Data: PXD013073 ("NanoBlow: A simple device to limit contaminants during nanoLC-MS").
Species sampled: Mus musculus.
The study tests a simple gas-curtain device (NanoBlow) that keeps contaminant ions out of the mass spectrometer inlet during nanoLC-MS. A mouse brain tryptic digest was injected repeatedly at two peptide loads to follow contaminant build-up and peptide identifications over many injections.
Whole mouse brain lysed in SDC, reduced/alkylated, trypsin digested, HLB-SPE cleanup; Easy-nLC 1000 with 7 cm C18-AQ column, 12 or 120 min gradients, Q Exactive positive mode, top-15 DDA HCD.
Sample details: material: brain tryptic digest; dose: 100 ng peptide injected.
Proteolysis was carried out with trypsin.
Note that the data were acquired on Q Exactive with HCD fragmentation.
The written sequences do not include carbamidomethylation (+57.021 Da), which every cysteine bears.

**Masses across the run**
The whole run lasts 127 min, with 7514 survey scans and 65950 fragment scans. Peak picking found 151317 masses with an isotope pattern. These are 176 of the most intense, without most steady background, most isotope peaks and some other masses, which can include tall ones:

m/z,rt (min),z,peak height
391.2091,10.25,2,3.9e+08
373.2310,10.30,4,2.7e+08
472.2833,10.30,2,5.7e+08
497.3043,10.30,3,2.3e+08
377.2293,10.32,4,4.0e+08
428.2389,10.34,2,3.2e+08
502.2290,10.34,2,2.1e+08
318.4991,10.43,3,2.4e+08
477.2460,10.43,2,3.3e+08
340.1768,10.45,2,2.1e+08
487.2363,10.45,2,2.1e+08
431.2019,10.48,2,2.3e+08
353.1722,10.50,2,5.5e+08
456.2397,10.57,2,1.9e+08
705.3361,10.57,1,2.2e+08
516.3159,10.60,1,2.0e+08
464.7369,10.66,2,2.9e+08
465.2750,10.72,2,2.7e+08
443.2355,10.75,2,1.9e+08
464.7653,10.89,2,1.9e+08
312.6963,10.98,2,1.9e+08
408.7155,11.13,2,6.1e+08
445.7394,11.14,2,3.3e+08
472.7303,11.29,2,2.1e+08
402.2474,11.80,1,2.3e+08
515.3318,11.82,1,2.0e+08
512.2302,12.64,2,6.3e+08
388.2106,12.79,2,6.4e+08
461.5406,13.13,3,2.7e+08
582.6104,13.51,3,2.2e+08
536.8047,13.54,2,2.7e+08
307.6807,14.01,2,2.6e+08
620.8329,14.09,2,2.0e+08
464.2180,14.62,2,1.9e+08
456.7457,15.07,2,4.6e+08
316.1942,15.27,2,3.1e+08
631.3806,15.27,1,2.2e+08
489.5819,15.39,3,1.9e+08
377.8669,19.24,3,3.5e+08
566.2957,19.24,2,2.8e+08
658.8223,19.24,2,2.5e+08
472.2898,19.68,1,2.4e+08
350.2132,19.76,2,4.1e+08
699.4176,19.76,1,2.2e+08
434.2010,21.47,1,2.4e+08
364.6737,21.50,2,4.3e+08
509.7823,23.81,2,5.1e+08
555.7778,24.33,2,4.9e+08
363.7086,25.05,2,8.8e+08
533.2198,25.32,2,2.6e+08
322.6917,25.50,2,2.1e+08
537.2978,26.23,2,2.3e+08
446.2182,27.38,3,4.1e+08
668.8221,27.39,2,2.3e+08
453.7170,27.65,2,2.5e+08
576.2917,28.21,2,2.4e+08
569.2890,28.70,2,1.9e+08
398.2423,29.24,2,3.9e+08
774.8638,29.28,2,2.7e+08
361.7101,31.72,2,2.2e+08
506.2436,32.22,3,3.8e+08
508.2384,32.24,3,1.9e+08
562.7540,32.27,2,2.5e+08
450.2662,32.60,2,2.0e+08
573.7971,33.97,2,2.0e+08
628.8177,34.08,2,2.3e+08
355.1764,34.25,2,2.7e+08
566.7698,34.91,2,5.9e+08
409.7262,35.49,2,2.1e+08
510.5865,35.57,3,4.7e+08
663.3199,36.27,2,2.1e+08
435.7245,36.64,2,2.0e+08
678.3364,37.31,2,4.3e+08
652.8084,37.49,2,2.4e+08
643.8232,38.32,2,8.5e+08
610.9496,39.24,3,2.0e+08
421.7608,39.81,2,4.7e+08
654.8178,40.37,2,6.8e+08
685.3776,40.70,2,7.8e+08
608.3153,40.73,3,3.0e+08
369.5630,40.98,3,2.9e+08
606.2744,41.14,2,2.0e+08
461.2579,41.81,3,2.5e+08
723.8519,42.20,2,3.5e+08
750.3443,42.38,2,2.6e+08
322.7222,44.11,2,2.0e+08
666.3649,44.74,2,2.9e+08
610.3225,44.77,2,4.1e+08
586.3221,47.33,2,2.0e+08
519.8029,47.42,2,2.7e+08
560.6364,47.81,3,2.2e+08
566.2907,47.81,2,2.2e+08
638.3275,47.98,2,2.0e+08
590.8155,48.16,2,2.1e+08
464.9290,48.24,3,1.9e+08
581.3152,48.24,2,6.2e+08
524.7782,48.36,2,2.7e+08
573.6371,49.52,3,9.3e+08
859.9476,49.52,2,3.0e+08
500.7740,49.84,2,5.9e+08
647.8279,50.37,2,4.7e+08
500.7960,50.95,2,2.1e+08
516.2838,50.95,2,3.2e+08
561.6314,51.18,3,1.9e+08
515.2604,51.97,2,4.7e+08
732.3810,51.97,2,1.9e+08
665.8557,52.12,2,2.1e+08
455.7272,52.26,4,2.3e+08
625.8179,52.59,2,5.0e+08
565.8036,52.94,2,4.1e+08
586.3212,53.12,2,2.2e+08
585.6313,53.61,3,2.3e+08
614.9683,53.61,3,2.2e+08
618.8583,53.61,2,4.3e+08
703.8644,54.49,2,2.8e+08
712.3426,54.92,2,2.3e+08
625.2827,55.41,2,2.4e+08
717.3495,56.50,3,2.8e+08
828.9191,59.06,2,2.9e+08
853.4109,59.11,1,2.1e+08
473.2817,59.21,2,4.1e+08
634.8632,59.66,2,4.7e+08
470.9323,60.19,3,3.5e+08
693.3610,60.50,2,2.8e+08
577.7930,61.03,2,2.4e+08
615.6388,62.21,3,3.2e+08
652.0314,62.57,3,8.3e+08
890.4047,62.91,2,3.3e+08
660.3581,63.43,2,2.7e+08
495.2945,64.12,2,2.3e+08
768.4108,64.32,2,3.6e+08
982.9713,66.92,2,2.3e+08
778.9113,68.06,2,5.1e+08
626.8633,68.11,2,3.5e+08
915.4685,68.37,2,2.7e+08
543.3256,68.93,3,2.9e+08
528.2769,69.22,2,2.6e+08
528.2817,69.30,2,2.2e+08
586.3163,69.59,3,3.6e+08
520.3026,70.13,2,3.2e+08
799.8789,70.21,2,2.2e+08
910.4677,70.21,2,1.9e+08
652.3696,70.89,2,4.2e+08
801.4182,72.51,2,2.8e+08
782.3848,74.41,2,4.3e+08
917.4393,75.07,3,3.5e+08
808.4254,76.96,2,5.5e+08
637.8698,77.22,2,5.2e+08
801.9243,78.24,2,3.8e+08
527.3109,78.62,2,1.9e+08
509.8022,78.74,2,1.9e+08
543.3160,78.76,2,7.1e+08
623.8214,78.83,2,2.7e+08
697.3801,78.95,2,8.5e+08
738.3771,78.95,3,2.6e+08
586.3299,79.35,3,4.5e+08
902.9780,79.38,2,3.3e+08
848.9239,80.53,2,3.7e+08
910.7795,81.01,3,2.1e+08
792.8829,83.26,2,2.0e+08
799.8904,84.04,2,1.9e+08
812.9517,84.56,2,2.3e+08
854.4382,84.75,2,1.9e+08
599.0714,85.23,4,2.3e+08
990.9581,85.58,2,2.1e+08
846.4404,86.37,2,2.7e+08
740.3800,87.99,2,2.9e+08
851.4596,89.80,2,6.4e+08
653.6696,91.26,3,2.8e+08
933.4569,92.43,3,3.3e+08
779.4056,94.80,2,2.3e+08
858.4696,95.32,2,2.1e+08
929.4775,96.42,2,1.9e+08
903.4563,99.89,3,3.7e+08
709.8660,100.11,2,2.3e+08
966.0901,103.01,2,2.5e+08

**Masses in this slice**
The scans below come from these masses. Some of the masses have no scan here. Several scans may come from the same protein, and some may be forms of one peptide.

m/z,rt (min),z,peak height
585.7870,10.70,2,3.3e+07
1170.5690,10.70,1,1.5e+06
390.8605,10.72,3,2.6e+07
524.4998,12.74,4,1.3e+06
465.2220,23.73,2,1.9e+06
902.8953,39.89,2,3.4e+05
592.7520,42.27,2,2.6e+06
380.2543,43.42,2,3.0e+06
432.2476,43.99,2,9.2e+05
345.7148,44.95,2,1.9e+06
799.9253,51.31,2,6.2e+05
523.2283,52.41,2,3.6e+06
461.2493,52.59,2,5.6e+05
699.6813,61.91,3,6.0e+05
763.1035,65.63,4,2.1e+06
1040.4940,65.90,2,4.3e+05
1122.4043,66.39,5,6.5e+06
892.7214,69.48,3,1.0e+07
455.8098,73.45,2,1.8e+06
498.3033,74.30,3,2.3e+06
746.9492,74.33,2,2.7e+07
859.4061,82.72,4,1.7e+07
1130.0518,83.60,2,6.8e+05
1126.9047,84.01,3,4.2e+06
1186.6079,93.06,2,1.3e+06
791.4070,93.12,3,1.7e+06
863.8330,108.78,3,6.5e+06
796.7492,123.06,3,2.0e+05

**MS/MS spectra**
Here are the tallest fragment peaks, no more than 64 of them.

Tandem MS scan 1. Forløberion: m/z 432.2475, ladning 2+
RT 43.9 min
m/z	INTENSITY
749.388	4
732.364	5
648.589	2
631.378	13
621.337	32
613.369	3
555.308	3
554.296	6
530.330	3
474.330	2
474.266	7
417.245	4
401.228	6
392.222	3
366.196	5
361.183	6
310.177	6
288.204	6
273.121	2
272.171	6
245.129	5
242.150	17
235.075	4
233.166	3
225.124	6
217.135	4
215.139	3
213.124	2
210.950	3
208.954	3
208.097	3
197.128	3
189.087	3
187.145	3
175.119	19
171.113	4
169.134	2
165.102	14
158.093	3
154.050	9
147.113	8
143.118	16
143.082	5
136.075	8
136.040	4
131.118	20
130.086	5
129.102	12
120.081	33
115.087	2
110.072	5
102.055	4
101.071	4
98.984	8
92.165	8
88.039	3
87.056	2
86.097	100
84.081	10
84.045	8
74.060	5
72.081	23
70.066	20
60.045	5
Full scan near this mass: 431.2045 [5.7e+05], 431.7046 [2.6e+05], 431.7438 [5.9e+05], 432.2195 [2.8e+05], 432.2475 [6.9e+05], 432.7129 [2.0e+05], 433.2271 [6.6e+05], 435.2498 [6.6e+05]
Peptide call: LQFIADR picked at isotope +1
Chance of being right: 0.85
From: COP9 signalosome complex subunit 1 (Gps1, Q99LD4)
Annotated peaks:
- immonium Q-NH3, 84.045
- immonium L/I, 86.097
- immonium D, 88.039
- immonium Q, 101.071
- immonium F, 120.081
- y1-NH3, 158.093
- y1, 175.119
- b2-NH3, 225.124
- b2, 242.150
- y2-NH3, 273.121
- y3, 361.183
- y6-H2O^2, 366.196
- y4, 474.266
- y5, 621.337
- y6-NH3, 732.364
- y6, 749.388

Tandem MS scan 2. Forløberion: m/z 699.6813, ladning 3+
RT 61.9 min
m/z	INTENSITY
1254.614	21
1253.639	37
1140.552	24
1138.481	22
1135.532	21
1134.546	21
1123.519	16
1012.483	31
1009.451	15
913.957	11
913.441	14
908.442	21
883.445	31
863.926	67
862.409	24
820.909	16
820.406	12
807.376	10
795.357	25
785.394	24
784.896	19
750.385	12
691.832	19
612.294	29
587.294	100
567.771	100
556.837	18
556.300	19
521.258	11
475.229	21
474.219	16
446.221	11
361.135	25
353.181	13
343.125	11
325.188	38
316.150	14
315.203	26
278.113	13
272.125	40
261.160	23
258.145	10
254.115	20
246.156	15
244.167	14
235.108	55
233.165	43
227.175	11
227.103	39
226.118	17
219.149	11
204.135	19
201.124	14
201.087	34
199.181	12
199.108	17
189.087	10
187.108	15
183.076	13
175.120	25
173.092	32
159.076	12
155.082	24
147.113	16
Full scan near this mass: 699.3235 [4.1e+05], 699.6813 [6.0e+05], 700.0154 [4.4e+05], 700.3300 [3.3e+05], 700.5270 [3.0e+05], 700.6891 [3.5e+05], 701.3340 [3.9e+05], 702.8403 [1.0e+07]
Peptide call: EAAVSASDILQESAIHCPAK
Chance of being right: 0.99
From: Protein CUSTOS (Custos, Q3UY34)
Annotated peaks:
- y1, 147.113
- a2, 173.092
- b2-H2O, 183.076
- b2, 201.087
- y2-NH3, 201.124
- b3-H2O, 254.115
- AVS internal, 258.145
- b3, 272.125
- y3, 315.203
- SDI internal, 316.150
- b4-H2O, 353.181
- SASD internal, 361.135
- y4, 475.229
- y5, 612.294
- y14^2, 784.896
- y14^2 M+1, 785.394
- y15^2, 820.406
- y15^2 M+1, 820.909
- y16^2, 863.926
- y8, 883.445
- y9, 1012.483
- y10-NH3, 1123.519
- y10, 1140.552
- y11, 1253.639

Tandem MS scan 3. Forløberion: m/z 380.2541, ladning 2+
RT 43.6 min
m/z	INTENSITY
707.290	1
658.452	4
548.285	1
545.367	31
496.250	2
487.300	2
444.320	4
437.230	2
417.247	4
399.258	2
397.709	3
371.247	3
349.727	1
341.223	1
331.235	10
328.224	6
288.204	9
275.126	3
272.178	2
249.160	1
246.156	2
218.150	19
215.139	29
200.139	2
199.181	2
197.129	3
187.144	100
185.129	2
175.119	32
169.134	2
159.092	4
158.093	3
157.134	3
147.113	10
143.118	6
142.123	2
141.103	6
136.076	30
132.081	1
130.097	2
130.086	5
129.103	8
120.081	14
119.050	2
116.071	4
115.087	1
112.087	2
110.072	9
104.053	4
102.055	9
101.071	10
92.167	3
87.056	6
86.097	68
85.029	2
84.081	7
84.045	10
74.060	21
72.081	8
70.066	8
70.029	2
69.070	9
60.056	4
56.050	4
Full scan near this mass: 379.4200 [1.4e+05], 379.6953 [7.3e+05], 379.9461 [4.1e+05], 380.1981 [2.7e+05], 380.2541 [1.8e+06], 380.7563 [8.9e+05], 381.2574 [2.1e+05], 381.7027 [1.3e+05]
Peptide call: TLTLIAK
Chance of being right: 0.99
From: Ras/Rap GTPase-activating protein SynGAP (Syngap1, F6SEU4) (or a close relative)
Annotated peaks:
- a1, 74.060
- immonium K-NH3, 84.081
- immonium L/I, 86.097
- y1-H2O, 129.103
- y1-NH3, 130.086
- y1, 147.113
- IA-CO internal, 157.134
- IA internal, 185.129
- a2, 187.144
- b2-H2O, 197.129
- y2-H2O, 200.139
- b2, 215.139
- y2, 218.150
- LTL internal, 328.224
- y3, 331.235
- parent-H2O^2, 371.247
- TLIA internal, 399.258
- y4, 444.320
- y5, 545.367
- y6, 658.452

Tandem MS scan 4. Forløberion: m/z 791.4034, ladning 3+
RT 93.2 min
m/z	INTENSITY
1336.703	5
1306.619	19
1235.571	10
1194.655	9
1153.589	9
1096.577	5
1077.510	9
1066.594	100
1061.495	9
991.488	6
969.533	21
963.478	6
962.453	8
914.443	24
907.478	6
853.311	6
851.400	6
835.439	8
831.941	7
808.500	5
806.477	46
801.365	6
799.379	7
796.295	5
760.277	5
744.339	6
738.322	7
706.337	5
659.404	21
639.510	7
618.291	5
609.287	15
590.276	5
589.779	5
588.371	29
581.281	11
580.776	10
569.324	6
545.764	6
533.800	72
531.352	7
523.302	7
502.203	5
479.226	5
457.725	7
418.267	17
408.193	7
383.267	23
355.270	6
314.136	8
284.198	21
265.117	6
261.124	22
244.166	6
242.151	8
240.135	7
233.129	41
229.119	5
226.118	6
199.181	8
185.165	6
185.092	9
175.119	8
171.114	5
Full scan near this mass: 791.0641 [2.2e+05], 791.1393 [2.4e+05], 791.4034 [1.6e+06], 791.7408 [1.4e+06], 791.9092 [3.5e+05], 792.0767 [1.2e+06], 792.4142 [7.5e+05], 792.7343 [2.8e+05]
Peptide call: IGIVGGCQEYTGAPYFAGISALK
Chance of being right: 0.99
From: ATP-dependent (S)-NAD(P)H-hydrate dehydratase (Naxd, Q9CZ42)
Annotated peaks:
- b2, 171.114
- GAP internal, 226.118
- PY-CO internal, 233.129
- AGI internal, 242.151
- PY internal, 261.124
- YT internal, 265.117
- b3, 284.198
- a4, 355.270
- b4, 383.267
- PYF internal, 408.193
- y4, 418.267
- y5, 531.352
- y10^2, 533.800
- y11^2, 569.324
- y6, 588.371
- y7, 659.404
- y8, 806.477
- b9, 914.443
- y9, 969.533
- y10, 1066.594
- b10, 1077.510
- y12, 1194.655
- b12, 1235.571
- b13, 1306.619

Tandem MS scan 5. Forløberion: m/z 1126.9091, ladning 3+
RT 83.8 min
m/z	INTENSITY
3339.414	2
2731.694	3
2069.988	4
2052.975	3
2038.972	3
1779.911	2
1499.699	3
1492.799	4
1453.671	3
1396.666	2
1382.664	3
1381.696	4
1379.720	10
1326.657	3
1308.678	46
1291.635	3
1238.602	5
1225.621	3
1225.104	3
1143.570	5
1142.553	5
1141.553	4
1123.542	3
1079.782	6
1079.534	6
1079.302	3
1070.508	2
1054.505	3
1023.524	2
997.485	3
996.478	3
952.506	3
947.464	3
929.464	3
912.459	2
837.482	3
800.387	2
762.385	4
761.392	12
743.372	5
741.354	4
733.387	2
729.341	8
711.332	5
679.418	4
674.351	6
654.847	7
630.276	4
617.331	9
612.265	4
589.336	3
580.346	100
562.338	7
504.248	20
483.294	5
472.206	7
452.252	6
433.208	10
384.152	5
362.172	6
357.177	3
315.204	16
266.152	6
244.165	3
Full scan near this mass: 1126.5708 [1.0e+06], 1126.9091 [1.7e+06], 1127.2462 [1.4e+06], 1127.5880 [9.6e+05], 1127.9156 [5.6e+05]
Peptide call: DVFAALGSPAPATGASGQASELAPSTADSAVPPAPAK picked at isotope +1
Chance of being right: 0.45
Other contenders: DVFAALGSPAPATGASGQ[Deamidated]ASELAPSTADSAVPPAPAK - 0.40
Either deamidation, or the instrument picked a heavier isotope.
From: a variant or close relative of Neural cell adhesion molecule 1 (Ncam1, P13595)
Annotated peaks, taking the likeliest candidate:
- PAP internal, 266.152
- y3, 315.204
- APST internal, 357.177
- b3, 362.172
- b4, 433.208
- PSTAD internal, 472.206
- y5, 483.294
- b5, 504.248
- y6, 580.346
- a6, 589.336
- b6, 617.331
- y14^2, 654.847
- b7, 674.351
- y7, 679.418
- a8, 733.387
- b8-H2O, 743.372
- b8, 761.392
- y9, 837.482
- b10, 929.464
- y10, 952.506
- b12-H2O, 1079.534
- y27^2, 1225.104
- y14-NH3, 1291.635
- y14, 1308.678
- b15, 1326.657
- y15, 1379.720
- y16, 1492.799
- y19, 1779.911
- b23-NH3, 2052.975
- b23, 2069.988

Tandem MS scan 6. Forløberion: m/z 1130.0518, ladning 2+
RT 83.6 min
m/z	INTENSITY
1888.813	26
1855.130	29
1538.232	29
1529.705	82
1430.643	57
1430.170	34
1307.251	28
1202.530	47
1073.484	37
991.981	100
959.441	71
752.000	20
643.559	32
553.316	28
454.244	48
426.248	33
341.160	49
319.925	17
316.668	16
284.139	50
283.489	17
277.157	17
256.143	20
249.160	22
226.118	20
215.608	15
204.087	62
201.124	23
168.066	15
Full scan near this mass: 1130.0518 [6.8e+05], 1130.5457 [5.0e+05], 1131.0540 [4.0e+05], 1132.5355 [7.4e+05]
Peptide call: LYPWGIVEVENPGHCDFVK
Chance of being right: 0.90
From: Septin-4 (Septin4, P28661)
Annotated peaks:
- a2, 249.160
- PW-CO internal, 256.143
- b2, 277.157
- PW internal, 284.139
- PWG internal, 341.160
- PWGI internal, 454.244
- PWGIV internal, 553.316
- y8, 959.441
- y17^2, 991.981
- y9, 1073.484
- y10, 1202.530
- y12, 1430.643
- y13, 1529.705

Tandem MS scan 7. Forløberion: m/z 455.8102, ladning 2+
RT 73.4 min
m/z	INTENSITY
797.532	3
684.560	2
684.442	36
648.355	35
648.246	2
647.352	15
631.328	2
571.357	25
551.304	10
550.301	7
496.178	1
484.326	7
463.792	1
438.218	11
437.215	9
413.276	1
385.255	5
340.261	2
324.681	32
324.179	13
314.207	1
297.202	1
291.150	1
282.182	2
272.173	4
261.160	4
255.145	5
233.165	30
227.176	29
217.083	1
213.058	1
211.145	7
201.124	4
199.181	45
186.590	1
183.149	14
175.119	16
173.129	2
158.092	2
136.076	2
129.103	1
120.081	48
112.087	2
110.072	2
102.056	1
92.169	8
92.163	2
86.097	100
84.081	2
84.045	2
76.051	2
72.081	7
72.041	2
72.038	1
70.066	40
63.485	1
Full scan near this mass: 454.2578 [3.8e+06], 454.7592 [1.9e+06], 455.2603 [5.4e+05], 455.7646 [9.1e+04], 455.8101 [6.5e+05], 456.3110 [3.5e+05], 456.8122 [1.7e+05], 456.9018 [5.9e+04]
Peptide call: LLLSVLPR
Chance of being right: 0.99
From: Adenylate cyclase type 5 (Adcy5, P84309)
Annotated peaks:
- immonium P, 70.066
- immonium V, 72.081
- immonium L/I, 86.097
- immonium R-NH3, 112.087
- y1-NH3, 158.092
- LS-CO internal, 173.129
- y1, 175.119
- LP-CO internal, 183.149
- a2, 199.181
- LS internal, 201.124
- LP internal, 211.145
- b2, 227.176
- y2-NH3, 255.145
- y2, 272.173
- LLS internal, 314.207
- b3, 340.261
- y3, 385.255
- LLSV internal, 413.276
- y4, 484.326
- y5, 571.357
- y6, 684.442
- y7, 797.532

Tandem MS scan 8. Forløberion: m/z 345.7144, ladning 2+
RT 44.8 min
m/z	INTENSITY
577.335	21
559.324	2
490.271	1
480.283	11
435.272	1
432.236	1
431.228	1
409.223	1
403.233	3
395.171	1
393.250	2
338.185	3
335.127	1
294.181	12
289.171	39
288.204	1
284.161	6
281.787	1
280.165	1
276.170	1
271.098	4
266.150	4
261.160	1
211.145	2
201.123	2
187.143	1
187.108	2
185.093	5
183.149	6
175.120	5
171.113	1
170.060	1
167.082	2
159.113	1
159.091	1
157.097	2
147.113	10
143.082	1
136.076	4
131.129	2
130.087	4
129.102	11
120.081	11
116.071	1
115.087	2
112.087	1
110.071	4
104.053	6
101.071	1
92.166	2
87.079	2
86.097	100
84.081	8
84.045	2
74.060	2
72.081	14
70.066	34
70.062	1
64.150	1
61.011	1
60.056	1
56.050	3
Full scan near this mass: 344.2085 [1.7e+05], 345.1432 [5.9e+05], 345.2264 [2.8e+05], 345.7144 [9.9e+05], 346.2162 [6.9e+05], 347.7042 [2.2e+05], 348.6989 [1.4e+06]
Peptide call: not identified

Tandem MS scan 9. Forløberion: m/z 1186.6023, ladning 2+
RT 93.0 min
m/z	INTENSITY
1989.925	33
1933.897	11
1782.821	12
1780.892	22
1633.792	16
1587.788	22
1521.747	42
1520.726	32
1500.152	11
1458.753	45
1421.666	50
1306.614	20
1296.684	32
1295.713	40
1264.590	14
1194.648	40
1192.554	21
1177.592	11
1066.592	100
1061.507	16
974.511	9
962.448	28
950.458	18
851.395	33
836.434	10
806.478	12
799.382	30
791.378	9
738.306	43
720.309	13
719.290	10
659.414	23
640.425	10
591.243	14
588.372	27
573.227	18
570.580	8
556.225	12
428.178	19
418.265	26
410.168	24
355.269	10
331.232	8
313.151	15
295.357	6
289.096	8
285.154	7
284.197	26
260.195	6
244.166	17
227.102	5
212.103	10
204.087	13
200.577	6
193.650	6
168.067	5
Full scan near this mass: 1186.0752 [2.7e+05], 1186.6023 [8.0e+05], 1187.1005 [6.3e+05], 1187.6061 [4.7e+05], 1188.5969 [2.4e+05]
The same neutral mass as scan 4, in a different charge state and at about the same time. The peaks in common include that scan's b3, b13, y4, y6, y7, y8, y10 and y12.
Peptide call: IGIVGGCQEYTGAPYFAGISALK
Chance of being right: 0.99
From: ATP-dependent (S)-NAD(P)H-hydrate dehydratase (Naxd, Q9CZ42)
Annotated peaks:
- y2, 260.195
- b3, 284.197
- y3, 331.232
- y4, 418.265
- y6, 588.372
- y7, 659.414
- y8, 806.478
- y10, 1066.592
- parent-H2O^2, 1177.592
- y12, 1194.648
- y13, 1295.713
- b13, 1306.614
- y14, 1458.753
- y15, 1587.788
- y19, 1989.925

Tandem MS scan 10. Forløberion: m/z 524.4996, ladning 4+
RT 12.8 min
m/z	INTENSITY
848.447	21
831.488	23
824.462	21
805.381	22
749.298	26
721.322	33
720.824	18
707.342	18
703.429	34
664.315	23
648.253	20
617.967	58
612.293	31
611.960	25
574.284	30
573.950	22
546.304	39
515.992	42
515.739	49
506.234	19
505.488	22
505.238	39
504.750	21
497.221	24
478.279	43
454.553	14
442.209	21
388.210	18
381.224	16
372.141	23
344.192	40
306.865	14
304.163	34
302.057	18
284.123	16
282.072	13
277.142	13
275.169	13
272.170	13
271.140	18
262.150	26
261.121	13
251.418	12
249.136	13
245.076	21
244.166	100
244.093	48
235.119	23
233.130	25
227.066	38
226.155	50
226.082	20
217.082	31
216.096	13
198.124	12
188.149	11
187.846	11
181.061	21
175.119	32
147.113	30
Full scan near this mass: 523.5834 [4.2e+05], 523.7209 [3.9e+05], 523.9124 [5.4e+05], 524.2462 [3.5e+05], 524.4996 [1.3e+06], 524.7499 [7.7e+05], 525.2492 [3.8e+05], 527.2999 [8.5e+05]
Peptide call: DQDQQHDHPYGAPKPHPK
Chance of being right: 0.90
From: Huntingtin-associated protein 1 (Hap1, O35668)
Annotated peaks:
- y1, 147.113
- a2, 216.096
- b2-H2O, 226.082
- y2-H2O, 226.155
- b2-NH3, 227.066
- b2, 244.093
- y2, 244.166
- y3, 381.224
- y4, 478.279
- y10^2, 546.304
- y16^3, 617.967
- y6, 703.429
- y8, 831.488

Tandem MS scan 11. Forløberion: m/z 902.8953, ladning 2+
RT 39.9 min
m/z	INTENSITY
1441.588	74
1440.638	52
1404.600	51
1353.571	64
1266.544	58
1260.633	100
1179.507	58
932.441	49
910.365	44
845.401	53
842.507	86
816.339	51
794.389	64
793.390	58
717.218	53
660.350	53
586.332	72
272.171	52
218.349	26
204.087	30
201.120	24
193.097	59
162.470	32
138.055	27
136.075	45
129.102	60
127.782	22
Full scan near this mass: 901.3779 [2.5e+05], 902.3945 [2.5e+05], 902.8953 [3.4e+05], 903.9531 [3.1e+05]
Peptide call: YSISSSCSSSGDSGGLPR picked at isotope +1
Chance of being right: 0.90
From: Adenylate cyclase type 9 (Adcy9, P51830)
Annotated peaks:
- immonium Y, 136.075
- y2, 272.171
- y6, 586.332
- y9, 845.401
- y10, 932.441
- y12, 1179.507
- y13, 1266.544
- y14, 1353.571

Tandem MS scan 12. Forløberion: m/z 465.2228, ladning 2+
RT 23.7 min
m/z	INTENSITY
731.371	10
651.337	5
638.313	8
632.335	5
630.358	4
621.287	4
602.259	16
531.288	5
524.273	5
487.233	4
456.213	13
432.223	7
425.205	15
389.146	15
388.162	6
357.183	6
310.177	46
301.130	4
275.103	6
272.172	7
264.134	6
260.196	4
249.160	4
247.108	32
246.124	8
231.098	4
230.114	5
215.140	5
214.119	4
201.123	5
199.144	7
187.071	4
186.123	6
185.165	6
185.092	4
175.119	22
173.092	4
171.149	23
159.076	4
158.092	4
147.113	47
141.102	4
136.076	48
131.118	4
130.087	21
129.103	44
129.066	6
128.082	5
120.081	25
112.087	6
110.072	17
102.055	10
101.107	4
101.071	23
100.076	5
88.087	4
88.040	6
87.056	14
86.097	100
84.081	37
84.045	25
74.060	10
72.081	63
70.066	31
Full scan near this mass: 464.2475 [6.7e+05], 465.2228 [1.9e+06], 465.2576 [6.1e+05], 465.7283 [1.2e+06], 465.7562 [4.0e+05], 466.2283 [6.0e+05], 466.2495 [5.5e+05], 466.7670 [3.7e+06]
Peptide call: QYNVDYK
Chance of being right: 0.99
From: COP9 signalosome complex subunit 4 (Cops4, O88544)
Annotated peaks:
- immonium V, 72.081
- immonium Q-NH3, 84.045
- immonium K-NH3, 84.081
- immonium N, 87.056
- immonium D, 88.040
- a1, 101.071
- immonium K, 101.107
- y1-H2O, 129.103
- y1-NH3, 130.087
- immonium Y, 136.076
- y1, 147.113
- a2, 264.134
- b2-NH3, 275.103
- y2, 310.177
- b3-H2O, 388.162
- b3-NH3, 389.146
- y3, 425.205
- parent-H2O^2, 456.213
- b4-H2O, 487.233
- y4, 524.273
- b5-H2O, 602.259
- y5-NH3, 621.287
- y5, 638.313

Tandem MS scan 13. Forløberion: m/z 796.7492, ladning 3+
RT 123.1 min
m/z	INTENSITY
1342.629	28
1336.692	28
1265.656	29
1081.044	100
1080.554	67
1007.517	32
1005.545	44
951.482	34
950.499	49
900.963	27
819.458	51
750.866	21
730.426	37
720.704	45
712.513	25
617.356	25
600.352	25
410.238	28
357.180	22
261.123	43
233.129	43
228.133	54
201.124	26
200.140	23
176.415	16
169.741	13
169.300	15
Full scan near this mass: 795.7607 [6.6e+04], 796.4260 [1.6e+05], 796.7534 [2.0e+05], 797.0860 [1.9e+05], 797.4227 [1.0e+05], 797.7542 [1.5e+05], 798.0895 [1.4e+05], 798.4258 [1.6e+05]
Peptide call: no reliable match

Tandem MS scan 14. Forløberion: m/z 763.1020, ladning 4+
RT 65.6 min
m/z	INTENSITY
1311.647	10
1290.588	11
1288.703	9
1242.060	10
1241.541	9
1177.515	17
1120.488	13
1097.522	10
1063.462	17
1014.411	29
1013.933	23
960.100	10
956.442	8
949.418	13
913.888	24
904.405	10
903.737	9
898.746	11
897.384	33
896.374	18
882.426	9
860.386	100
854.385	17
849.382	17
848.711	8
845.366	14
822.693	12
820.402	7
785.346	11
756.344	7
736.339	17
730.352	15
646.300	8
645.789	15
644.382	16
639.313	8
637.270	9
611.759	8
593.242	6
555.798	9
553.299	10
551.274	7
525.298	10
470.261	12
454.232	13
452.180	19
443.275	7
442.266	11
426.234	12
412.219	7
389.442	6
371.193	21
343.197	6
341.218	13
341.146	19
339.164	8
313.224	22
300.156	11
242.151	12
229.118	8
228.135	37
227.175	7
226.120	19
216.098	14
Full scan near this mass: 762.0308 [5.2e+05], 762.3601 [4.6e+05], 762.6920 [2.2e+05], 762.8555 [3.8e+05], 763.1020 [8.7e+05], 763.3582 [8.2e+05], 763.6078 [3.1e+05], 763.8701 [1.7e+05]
Peptide call: VAGLEPQDLVEAHGTFYTSHCVNTSCR picked at isotope +1
Chance of being right: 0.65
Other contenders: VAGLEPQ[Deamidated]DLVEAHGTFYTSHCVNTSCR - 0.25
Either deamidation, or the instrument picked a heavier isotope.
From: NAD-dependent protein deacetylase sirtuin-2 (Sirt2, Q8VDQ8)
Annotated peaks, taking the likeliest candidate:
- b3, 228.135
- AGL internal, 242.151
- GLE internal, 300.156
- a4, 313.224
- PQD internal, 341.146
- b4, 341.218
- AGLE internal, 371.193
- a5, 442.266
- PQDL internal, 454.232
- b5, 470.261
- PQDLV internal, 553.299
- y5, 637.270
- y6, 736.339
- y20^3, 785.346
- y14^2, 845.366
- y22^3, 860.386
- y7, 896.374
- y7 M+1, 897.384
- y15^2, 913.888
- y16^2, 949.418
- y25^3, 960.100
- y17^2, 1013.933
- y18^2, 1063.462
- y20^2, 1177.515
- y21^2, 1241.541

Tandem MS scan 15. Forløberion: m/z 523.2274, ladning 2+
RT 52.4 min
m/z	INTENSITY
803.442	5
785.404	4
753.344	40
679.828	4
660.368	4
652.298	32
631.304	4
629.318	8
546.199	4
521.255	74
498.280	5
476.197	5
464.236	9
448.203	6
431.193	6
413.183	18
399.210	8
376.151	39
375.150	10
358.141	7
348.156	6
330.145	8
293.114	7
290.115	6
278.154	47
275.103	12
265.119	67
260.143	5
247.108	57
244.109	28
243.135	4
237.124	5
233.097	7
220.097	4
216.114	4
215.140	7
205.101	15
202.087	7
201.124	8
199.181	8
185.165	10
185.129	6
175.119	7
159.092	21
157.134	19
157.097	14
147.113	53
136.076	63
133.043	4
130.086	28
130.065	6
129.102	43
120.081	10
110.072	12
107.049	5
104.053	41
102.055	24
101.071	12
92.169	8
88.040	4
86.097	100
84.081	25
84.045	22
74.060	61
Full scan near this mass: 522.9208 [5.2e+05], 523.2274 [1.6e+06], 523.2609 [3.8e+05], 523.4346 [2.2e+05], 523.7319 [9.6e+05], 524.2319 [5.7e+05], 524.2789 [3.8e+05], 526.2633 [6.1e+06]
Peptide call: EYTMGWMK
Chance of being right: 0.99
From: NAD-dependent protein deacetylase sirtuin-2 (Sirt2, Q8VDQ8)
Annotated peaks:
- immonium T, 74.060
- immonium E-H2O, 84.045
- immonium K-NH3, 84.081
- a1, 102.055
- immonium M, 104.053
- y1-H2O, 129.102
- y1-NH3, 130.086
- immonium Y, 136.076
- y1, 147.113
- immonium W, 159.092
- TM-CO internal, 205.101
- GW-CO internal, 216.114
- TM internal, 233.097
- GW internal, 244.109
- y2-H2O, 260.143
- a2, 265.119
- b2-H2O, 275.103
- y2, 278.154
- TMG internal, 290.115
- b2, 293.114
- MGW internal, 375.150
- b3-H2O, 376.151
- y3, 464.236
- TMGW internal, 476.197
- y4, 521.255
- y5, 652.298
- y6, 753.344

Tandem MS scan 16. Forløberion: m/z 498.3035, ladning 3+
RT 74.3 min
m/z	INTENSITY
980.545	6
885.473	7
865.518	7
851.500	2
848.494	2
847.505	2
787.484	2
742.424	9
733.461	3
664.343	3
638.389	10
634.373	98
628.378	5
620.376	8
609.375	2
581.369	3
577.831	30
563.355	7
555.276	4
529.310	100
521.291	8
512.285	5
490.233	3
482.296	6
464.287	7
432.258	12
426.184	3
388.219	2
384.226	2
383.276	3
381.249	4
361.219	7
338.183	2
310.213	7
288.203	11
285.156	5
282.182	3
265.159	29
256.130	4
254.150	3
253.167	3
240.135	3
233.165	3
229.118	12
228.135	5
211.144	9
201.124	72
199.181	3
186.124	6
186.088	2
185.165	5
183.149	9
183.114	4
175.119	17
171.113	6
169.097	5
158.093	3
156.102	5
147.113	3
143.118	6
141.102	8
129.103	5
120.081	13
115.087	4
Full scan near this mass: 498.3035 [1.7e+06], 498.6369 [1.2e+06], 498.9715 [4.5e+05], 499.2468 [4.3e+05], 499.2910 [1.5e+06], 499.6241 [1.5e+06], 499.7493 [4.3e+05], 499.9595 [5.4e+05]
Peptide call: PLVATVGLNVPASVR
Chance of being right: 0.99
From: Cytochrome b-c1 complex subunit Rieske, mitochondrial (Uqcrfs1, Q9CR68)
Annotated peaks:
- PA-CO internal, 141.102
- VA-CO internal, 143.118
- y1-NH3, 158.093
- PA internal, 169.097
- VA internal, 171.113
- y1, 175.119
- TV-H2O internal, 183.114
- a2, 183.149
- TV internal, 201.124
- b2, 211.144
- LN internal, 228.135
- PAS internal, 256.130
- y5^2, 265.159
- GLN internal, 285.156
- b3, 310.213
- y3, 361.219
- b4, 381.249
- VGLN internal, 384.226
- y4, 432.258
- b5-H2O, 464.287
- b5, 482.296
- y5-NH3, 512.285
- y5, 529.310
- b6-H2O, 563.355
- b6, 581.369
- b7-H2O, 620.376
- y6, 628.378
- b7, 638.389
- b8-H2O, 733.461
- y7, 742.424
- b9-H2O, 847.505
- b9-NH3, 848.494
- b9, 865.518

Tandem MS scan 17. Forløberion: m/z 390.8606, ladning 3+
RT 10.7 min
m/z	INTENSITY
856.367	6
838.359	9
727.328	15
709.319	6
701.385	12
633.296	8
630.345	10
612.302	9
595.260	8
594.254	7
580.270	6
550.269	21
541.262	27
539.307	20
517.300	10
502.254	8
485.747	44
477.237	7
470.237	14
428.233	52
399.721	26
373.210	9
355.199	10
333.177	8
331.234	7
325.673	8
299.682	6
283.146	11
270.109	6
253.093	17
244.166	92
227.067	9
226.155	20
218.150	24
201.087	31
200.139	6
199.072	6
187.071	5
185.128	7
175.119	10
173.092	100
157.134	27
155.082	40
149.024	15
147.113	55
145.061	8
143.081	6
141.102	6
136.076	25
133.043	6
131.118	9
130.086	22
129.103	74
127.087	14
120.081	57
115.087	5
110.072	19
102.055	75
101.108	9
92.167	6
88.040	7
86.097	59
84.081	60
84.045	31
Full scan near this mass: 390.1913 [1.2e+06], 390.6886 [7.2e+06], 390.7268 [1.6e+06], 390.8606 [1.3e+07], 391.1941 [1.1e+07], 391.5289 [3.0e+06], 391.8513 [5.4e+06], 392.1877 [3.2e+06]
Peptide call: AEDGPAKEEPK
Chance of being right: 0.99
From: Neuromodulin (Gap43, P06837)
Annotated peaks:
- immonium E-H2O, 84.045
- immonium K-NH3, 84.081
- immonium D, 88.040
- immonium K, 101.108
- immonium E, 102.055
- y1-H2O, 129.103
- y1-NH3, 130.086
- y1, 147.113
- a2, 173.092
- b2, 201.087
- y2-H2O, 226.155
- y2, 244.166
- DGP internal, 270.109
- y3-H2O, 355.199
- y3, 373.210
- y7^2, 399.721
- y8^2, 428.233
- y9-NH3^2, 477.237
- y9^2, 485.747
- y4, 502.254
- y10-H2O^2, 541.262
- y10^2, 550.269
- y5, 630.345
- y6, 701.385

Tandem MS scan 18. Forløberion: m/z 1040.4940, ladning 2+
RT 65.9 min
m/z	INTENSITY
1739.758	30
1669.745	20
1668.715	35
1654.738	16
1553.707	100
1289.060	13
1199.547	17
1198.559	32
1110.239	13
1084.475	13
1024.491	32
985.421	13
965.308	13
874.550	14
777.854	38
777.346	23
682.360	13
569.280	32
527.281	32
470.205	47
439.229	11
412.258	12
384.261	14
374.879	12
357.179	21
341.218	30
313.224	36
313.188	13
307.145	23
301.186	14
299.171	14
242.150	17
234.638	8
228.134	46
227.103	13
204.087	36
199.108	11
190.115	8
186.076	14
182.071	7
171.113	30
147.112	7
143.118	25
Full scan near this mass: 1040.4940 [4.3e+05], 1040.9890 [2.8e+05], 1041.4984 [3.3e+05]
Peptide call: AVGIADPEESSPNMIVYCK
Chance of being right: 0.99
From: Regulator of G-protein signaling 6 (Rgs6, Q9Z2H2)
Annotated peaks:
- a2, 143.118
- y1, 147.112
- b2, 171.113
- PE-CO internal, 199.108
- PE internal, 227.103
- b3, 228.134
- GIA internal, 242.150
- y2, 307.145
- a4, 313.224
- b4, 341.218
- GIAD internal, 357.179
- a5, 384.261
- b5, 412.258
- y3, 470.205
- b6, 527.281
- y4, 569.280
- y5, 682.360
- y13^2, 777.346
- y13^2 M+1, 777.854
- y8, 1024.491
- y10, 1198.559
- y13, 1553.707
- y14, 1668.715
- y15, 1739.758

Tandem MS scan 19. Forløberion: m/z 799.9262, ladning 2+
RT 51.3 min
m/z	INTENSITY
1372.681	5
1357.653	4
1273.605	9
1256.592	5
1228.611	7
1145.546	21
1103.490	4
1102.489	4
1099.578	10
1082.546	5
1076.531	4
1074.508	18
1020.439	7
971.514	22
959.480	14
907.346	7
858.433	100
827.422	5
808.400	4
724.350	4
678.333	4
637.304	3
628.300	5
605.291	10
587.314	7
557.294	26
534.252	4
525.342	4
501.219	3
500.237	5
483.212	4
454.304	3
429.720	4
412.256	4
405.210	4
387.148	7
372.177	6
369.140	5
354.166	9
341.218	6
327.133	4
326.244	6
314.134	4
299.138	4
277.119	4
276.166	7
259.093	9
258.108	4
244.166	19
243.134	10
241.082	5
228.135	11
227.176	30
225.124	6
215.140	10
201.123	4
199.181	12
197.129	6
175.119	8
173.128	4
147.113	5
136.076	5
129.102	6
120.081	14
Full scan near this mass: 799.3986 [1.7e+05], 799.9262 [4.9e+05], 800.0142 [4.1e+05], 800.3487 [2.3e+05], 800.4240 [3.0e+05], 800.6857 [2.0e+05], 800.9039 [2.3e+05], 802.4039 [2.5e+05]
Peptide call: ILVQADTPSSPSIDR
Chance of being right: 0.99
From: Neural cell adhesion molecule 1 (Ncam1, P13595)
Annotated peaks:
- SI-CO internal, 173.128
- y1, 175.119
- a2, 199.181
- SI internal, 201.123
- b2, 227.176
- VQ internal, 228.135
- DTP internal, 314.134
- b3, 326.244
- LVQ internal, 341.218
- LVQA internal, 412.256
- y8^2, 429.720
- b4, 454.304
- b5, 525.342
- y5, 587.314
- y12-H2O^2, 628.300
- y12^2, 637.304
- y13-NH3^2, 678.333
- y8, 858.433
- y9, 959.480
- y10, 1074.508
- y11, 1145.546
- y12, 1273.605
- y13, 1372.681

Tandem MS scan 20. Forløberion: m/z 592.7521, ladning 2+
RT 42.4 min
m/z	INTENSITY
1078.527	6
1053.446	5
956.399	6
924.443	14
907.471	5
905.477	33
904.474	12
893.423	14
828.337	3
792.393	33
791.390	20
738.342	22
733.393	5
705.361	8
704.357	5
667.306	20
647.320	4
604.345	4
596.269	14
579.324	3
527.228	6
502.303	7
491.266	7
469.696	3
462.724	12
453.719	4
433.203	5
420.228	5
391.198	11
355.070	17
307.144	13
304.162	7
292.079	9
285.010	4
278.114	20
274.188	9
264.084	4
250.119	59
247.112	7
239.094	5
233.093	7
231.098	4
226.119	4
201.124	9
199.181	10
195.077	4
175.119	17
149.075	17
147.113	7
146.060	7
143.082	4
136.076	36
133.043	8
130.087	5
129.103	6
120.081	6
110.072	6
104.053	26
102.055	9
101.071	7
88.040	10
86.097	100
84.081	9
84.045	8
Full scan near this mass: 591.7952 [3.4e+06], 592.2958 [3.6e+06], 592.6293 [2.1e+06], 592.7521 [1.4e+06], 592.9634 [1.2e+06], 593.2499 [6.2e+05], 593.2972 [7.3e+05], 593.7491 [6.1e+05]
Peptide call: MCCELALCK
Chance of being right: 0.99
From: Ras/Rap GTPase-activating protein SynGAP (Syngap1, F6SEU4)
Annotated peaks:
- immonium E-H2O, 84.045
- immonium K-NH3, 84.081
- immonium L/I, 86.097
- immonium E, 102.055
- immonium M, 104.053
- y1-H2O, 129.103
- y1-NH3, 130.087
- immonium C(cam), 133.043
- y1, 147.113
- a2, 264.084
- b2, 292.079
- y2, 307.144
- y3, 420.228
- y4, 491.266
- y8^2, 527.228
- y5, 604.345
- y6, 733.393
- y7, 893.423
- y8, 1053.446

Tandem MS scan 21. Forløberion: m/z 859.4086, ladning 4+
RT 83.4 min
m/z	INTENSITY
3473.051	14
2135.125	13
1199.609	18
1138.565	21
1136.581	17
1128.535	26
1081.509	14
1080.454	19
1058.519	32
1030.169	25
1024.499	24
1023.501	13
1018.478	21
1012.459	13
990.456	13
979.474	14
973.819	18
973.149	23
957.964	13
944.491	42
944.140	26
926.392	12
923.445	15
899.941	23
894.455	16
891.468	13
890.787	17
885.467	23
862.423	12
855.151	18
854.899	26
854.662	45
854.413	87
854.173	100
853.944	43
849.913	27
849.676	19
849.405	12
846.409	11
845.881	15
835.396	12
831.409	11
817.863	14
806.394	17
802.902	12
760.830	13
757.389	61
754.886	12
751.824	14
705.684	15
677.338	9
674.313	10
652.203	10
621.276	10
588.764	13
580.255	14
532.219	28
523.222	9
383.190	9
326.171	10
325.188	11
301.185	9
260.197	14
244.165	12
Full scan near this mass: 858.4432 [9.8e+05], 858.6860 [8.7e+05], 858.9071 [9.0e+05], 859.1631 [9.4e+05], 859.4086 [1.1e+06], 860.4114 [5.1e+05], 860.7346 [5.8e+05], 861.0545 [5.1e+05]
Peptide call: none found

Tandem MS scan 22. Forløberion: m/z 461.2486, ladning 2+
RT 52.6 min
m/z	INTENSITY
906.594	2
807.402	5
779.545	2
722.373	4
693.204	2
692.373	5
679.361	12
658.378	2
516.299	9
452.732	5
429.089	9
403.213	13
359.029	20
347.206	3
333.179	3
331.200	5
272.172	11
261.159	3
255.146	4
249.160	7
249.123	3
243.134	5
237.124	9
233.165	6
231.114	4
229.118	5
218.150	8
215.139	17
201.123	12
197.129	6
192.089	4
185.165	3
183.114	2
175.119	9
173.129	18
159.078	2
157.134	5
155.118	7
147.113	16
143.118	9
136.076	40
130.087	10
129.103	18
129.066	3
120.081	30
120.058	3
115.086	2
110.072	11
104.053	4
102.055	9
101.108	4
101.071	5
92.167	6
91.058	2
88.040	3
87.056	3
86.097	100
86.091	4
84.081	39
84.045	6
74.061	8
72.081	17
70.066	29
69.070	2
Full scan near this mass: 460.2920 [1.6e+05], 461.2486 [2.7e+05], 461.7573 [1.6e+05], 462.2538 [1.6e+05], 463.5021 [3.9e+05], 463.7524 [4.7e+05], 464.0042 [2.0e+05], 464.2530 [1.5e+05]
Peptide call: ELYIMPR
Chance of being right: 0.98
From: Surfeit locus protein 1 (Surf1, P09925)
Annotated peaks:
- immonium P, 70.066
- immonium E-H2O, 84.045
- immonium L/I, 86.097
- a1, 102.055
- immonium M, 104.053
- immonium Y, 136.076
- y1, 175.119
- a2, 215.139
- b2, 243.134
- y2-NH3, 255.146
- y2, 272.172
- y3, 403.213
- parent-NH3^2, 452.732
- y4, 516.299
- y5, 679.361

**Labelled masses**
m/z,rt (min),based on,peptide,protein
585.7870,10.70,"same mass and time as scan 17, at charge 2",AEDGPAKEEPK,Gap43
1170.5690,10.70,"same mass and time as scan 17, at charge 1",AEDGPAKEEPK,Gap43
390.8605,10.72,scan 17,AEDGPAKEEPK,Gap43
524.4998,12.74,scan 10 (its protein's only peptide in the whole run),DQDQQHDHPYGAPKPHPK,Hap1 (rests on one peptide)
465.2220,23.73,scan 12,QYNVDYK,Cops4
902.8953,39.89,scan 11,YSISSSCSSSGDSGGLPR picked at isotope +1,Adcy9
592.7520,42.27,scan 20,MCCELALCK,Syngap1
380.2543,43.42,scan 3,TLTLIAK,Syngap1 (or a close relative)
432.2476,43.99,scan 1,LQFIADR picked at isotope +1,Gps1
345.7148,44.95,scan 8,unknown,-
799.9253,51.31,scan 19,ILVQADTPSSPSIDR,Ncam1
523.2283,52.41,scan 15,EYTMGWMK,Sirt2
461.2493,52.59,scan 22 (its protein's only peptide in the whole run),ELYIMPR,Surf1 (rests on one peptide)
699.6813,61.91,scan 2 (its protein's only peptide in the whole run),EAAVSASDILQESAIHCPAK,Custos (rests on one peptide)
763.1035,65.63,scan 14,VAGLEPQDLVEAHGTFYTSHCVNTSCR picked at isotope +1 (uncertain),Sirt2
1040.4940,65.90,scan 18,AVGIADPEESSPNMIVYCK,Rgs6
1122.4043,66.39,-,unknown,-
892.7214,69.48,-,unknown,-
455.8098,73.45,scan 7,LLLSVLPR,Adcy5
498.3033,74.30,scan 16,PLVATVGLNVPASVR,Uqcrfs1
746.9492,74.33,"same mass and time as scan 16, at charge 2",PLVATVGLNVPASVR,Uqcrfs1
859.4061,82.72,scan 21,unknown,-
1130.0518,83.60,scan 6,LYPWGIVEVENPGHCDFVK,Septin4
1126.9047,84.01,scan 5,DVFAALGSPAPATGASGQASELAPSTADSAVPPAPAK picked at isotope +1 (uncertain),a variant or close relative of Ncam1
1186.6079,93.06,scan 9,IGIVGGCQEYTGAPYFAGISALK,Naxd
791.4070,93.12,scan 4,IGIVGGCQEYTGAPYFAGISALK,Naxd
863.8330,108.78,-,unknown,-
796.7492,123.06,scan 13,unknown,-

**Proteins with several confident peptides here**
- Scans 3 and 20: 2 peptides of Ras/Rap GTPase-activating protein SynGAP (Syngap1, F6SEU4). These scans cover residues 545-553 and 622-628 of its 1340 residues. 1 of the peptides could also come from a close relative.
- Scans 5 and 19: 2 peptides of Neural cell adhesion molecule 1 (Ncam1, P13595) or of its close relatives.
- Scans 14 and 15: 2 peptides of NAD-dependent protein deacetylase sirtuin-2 (Sirt2, Q8VDQ8). These scans cover residues 175-201 and 203-210 of its 389 residues.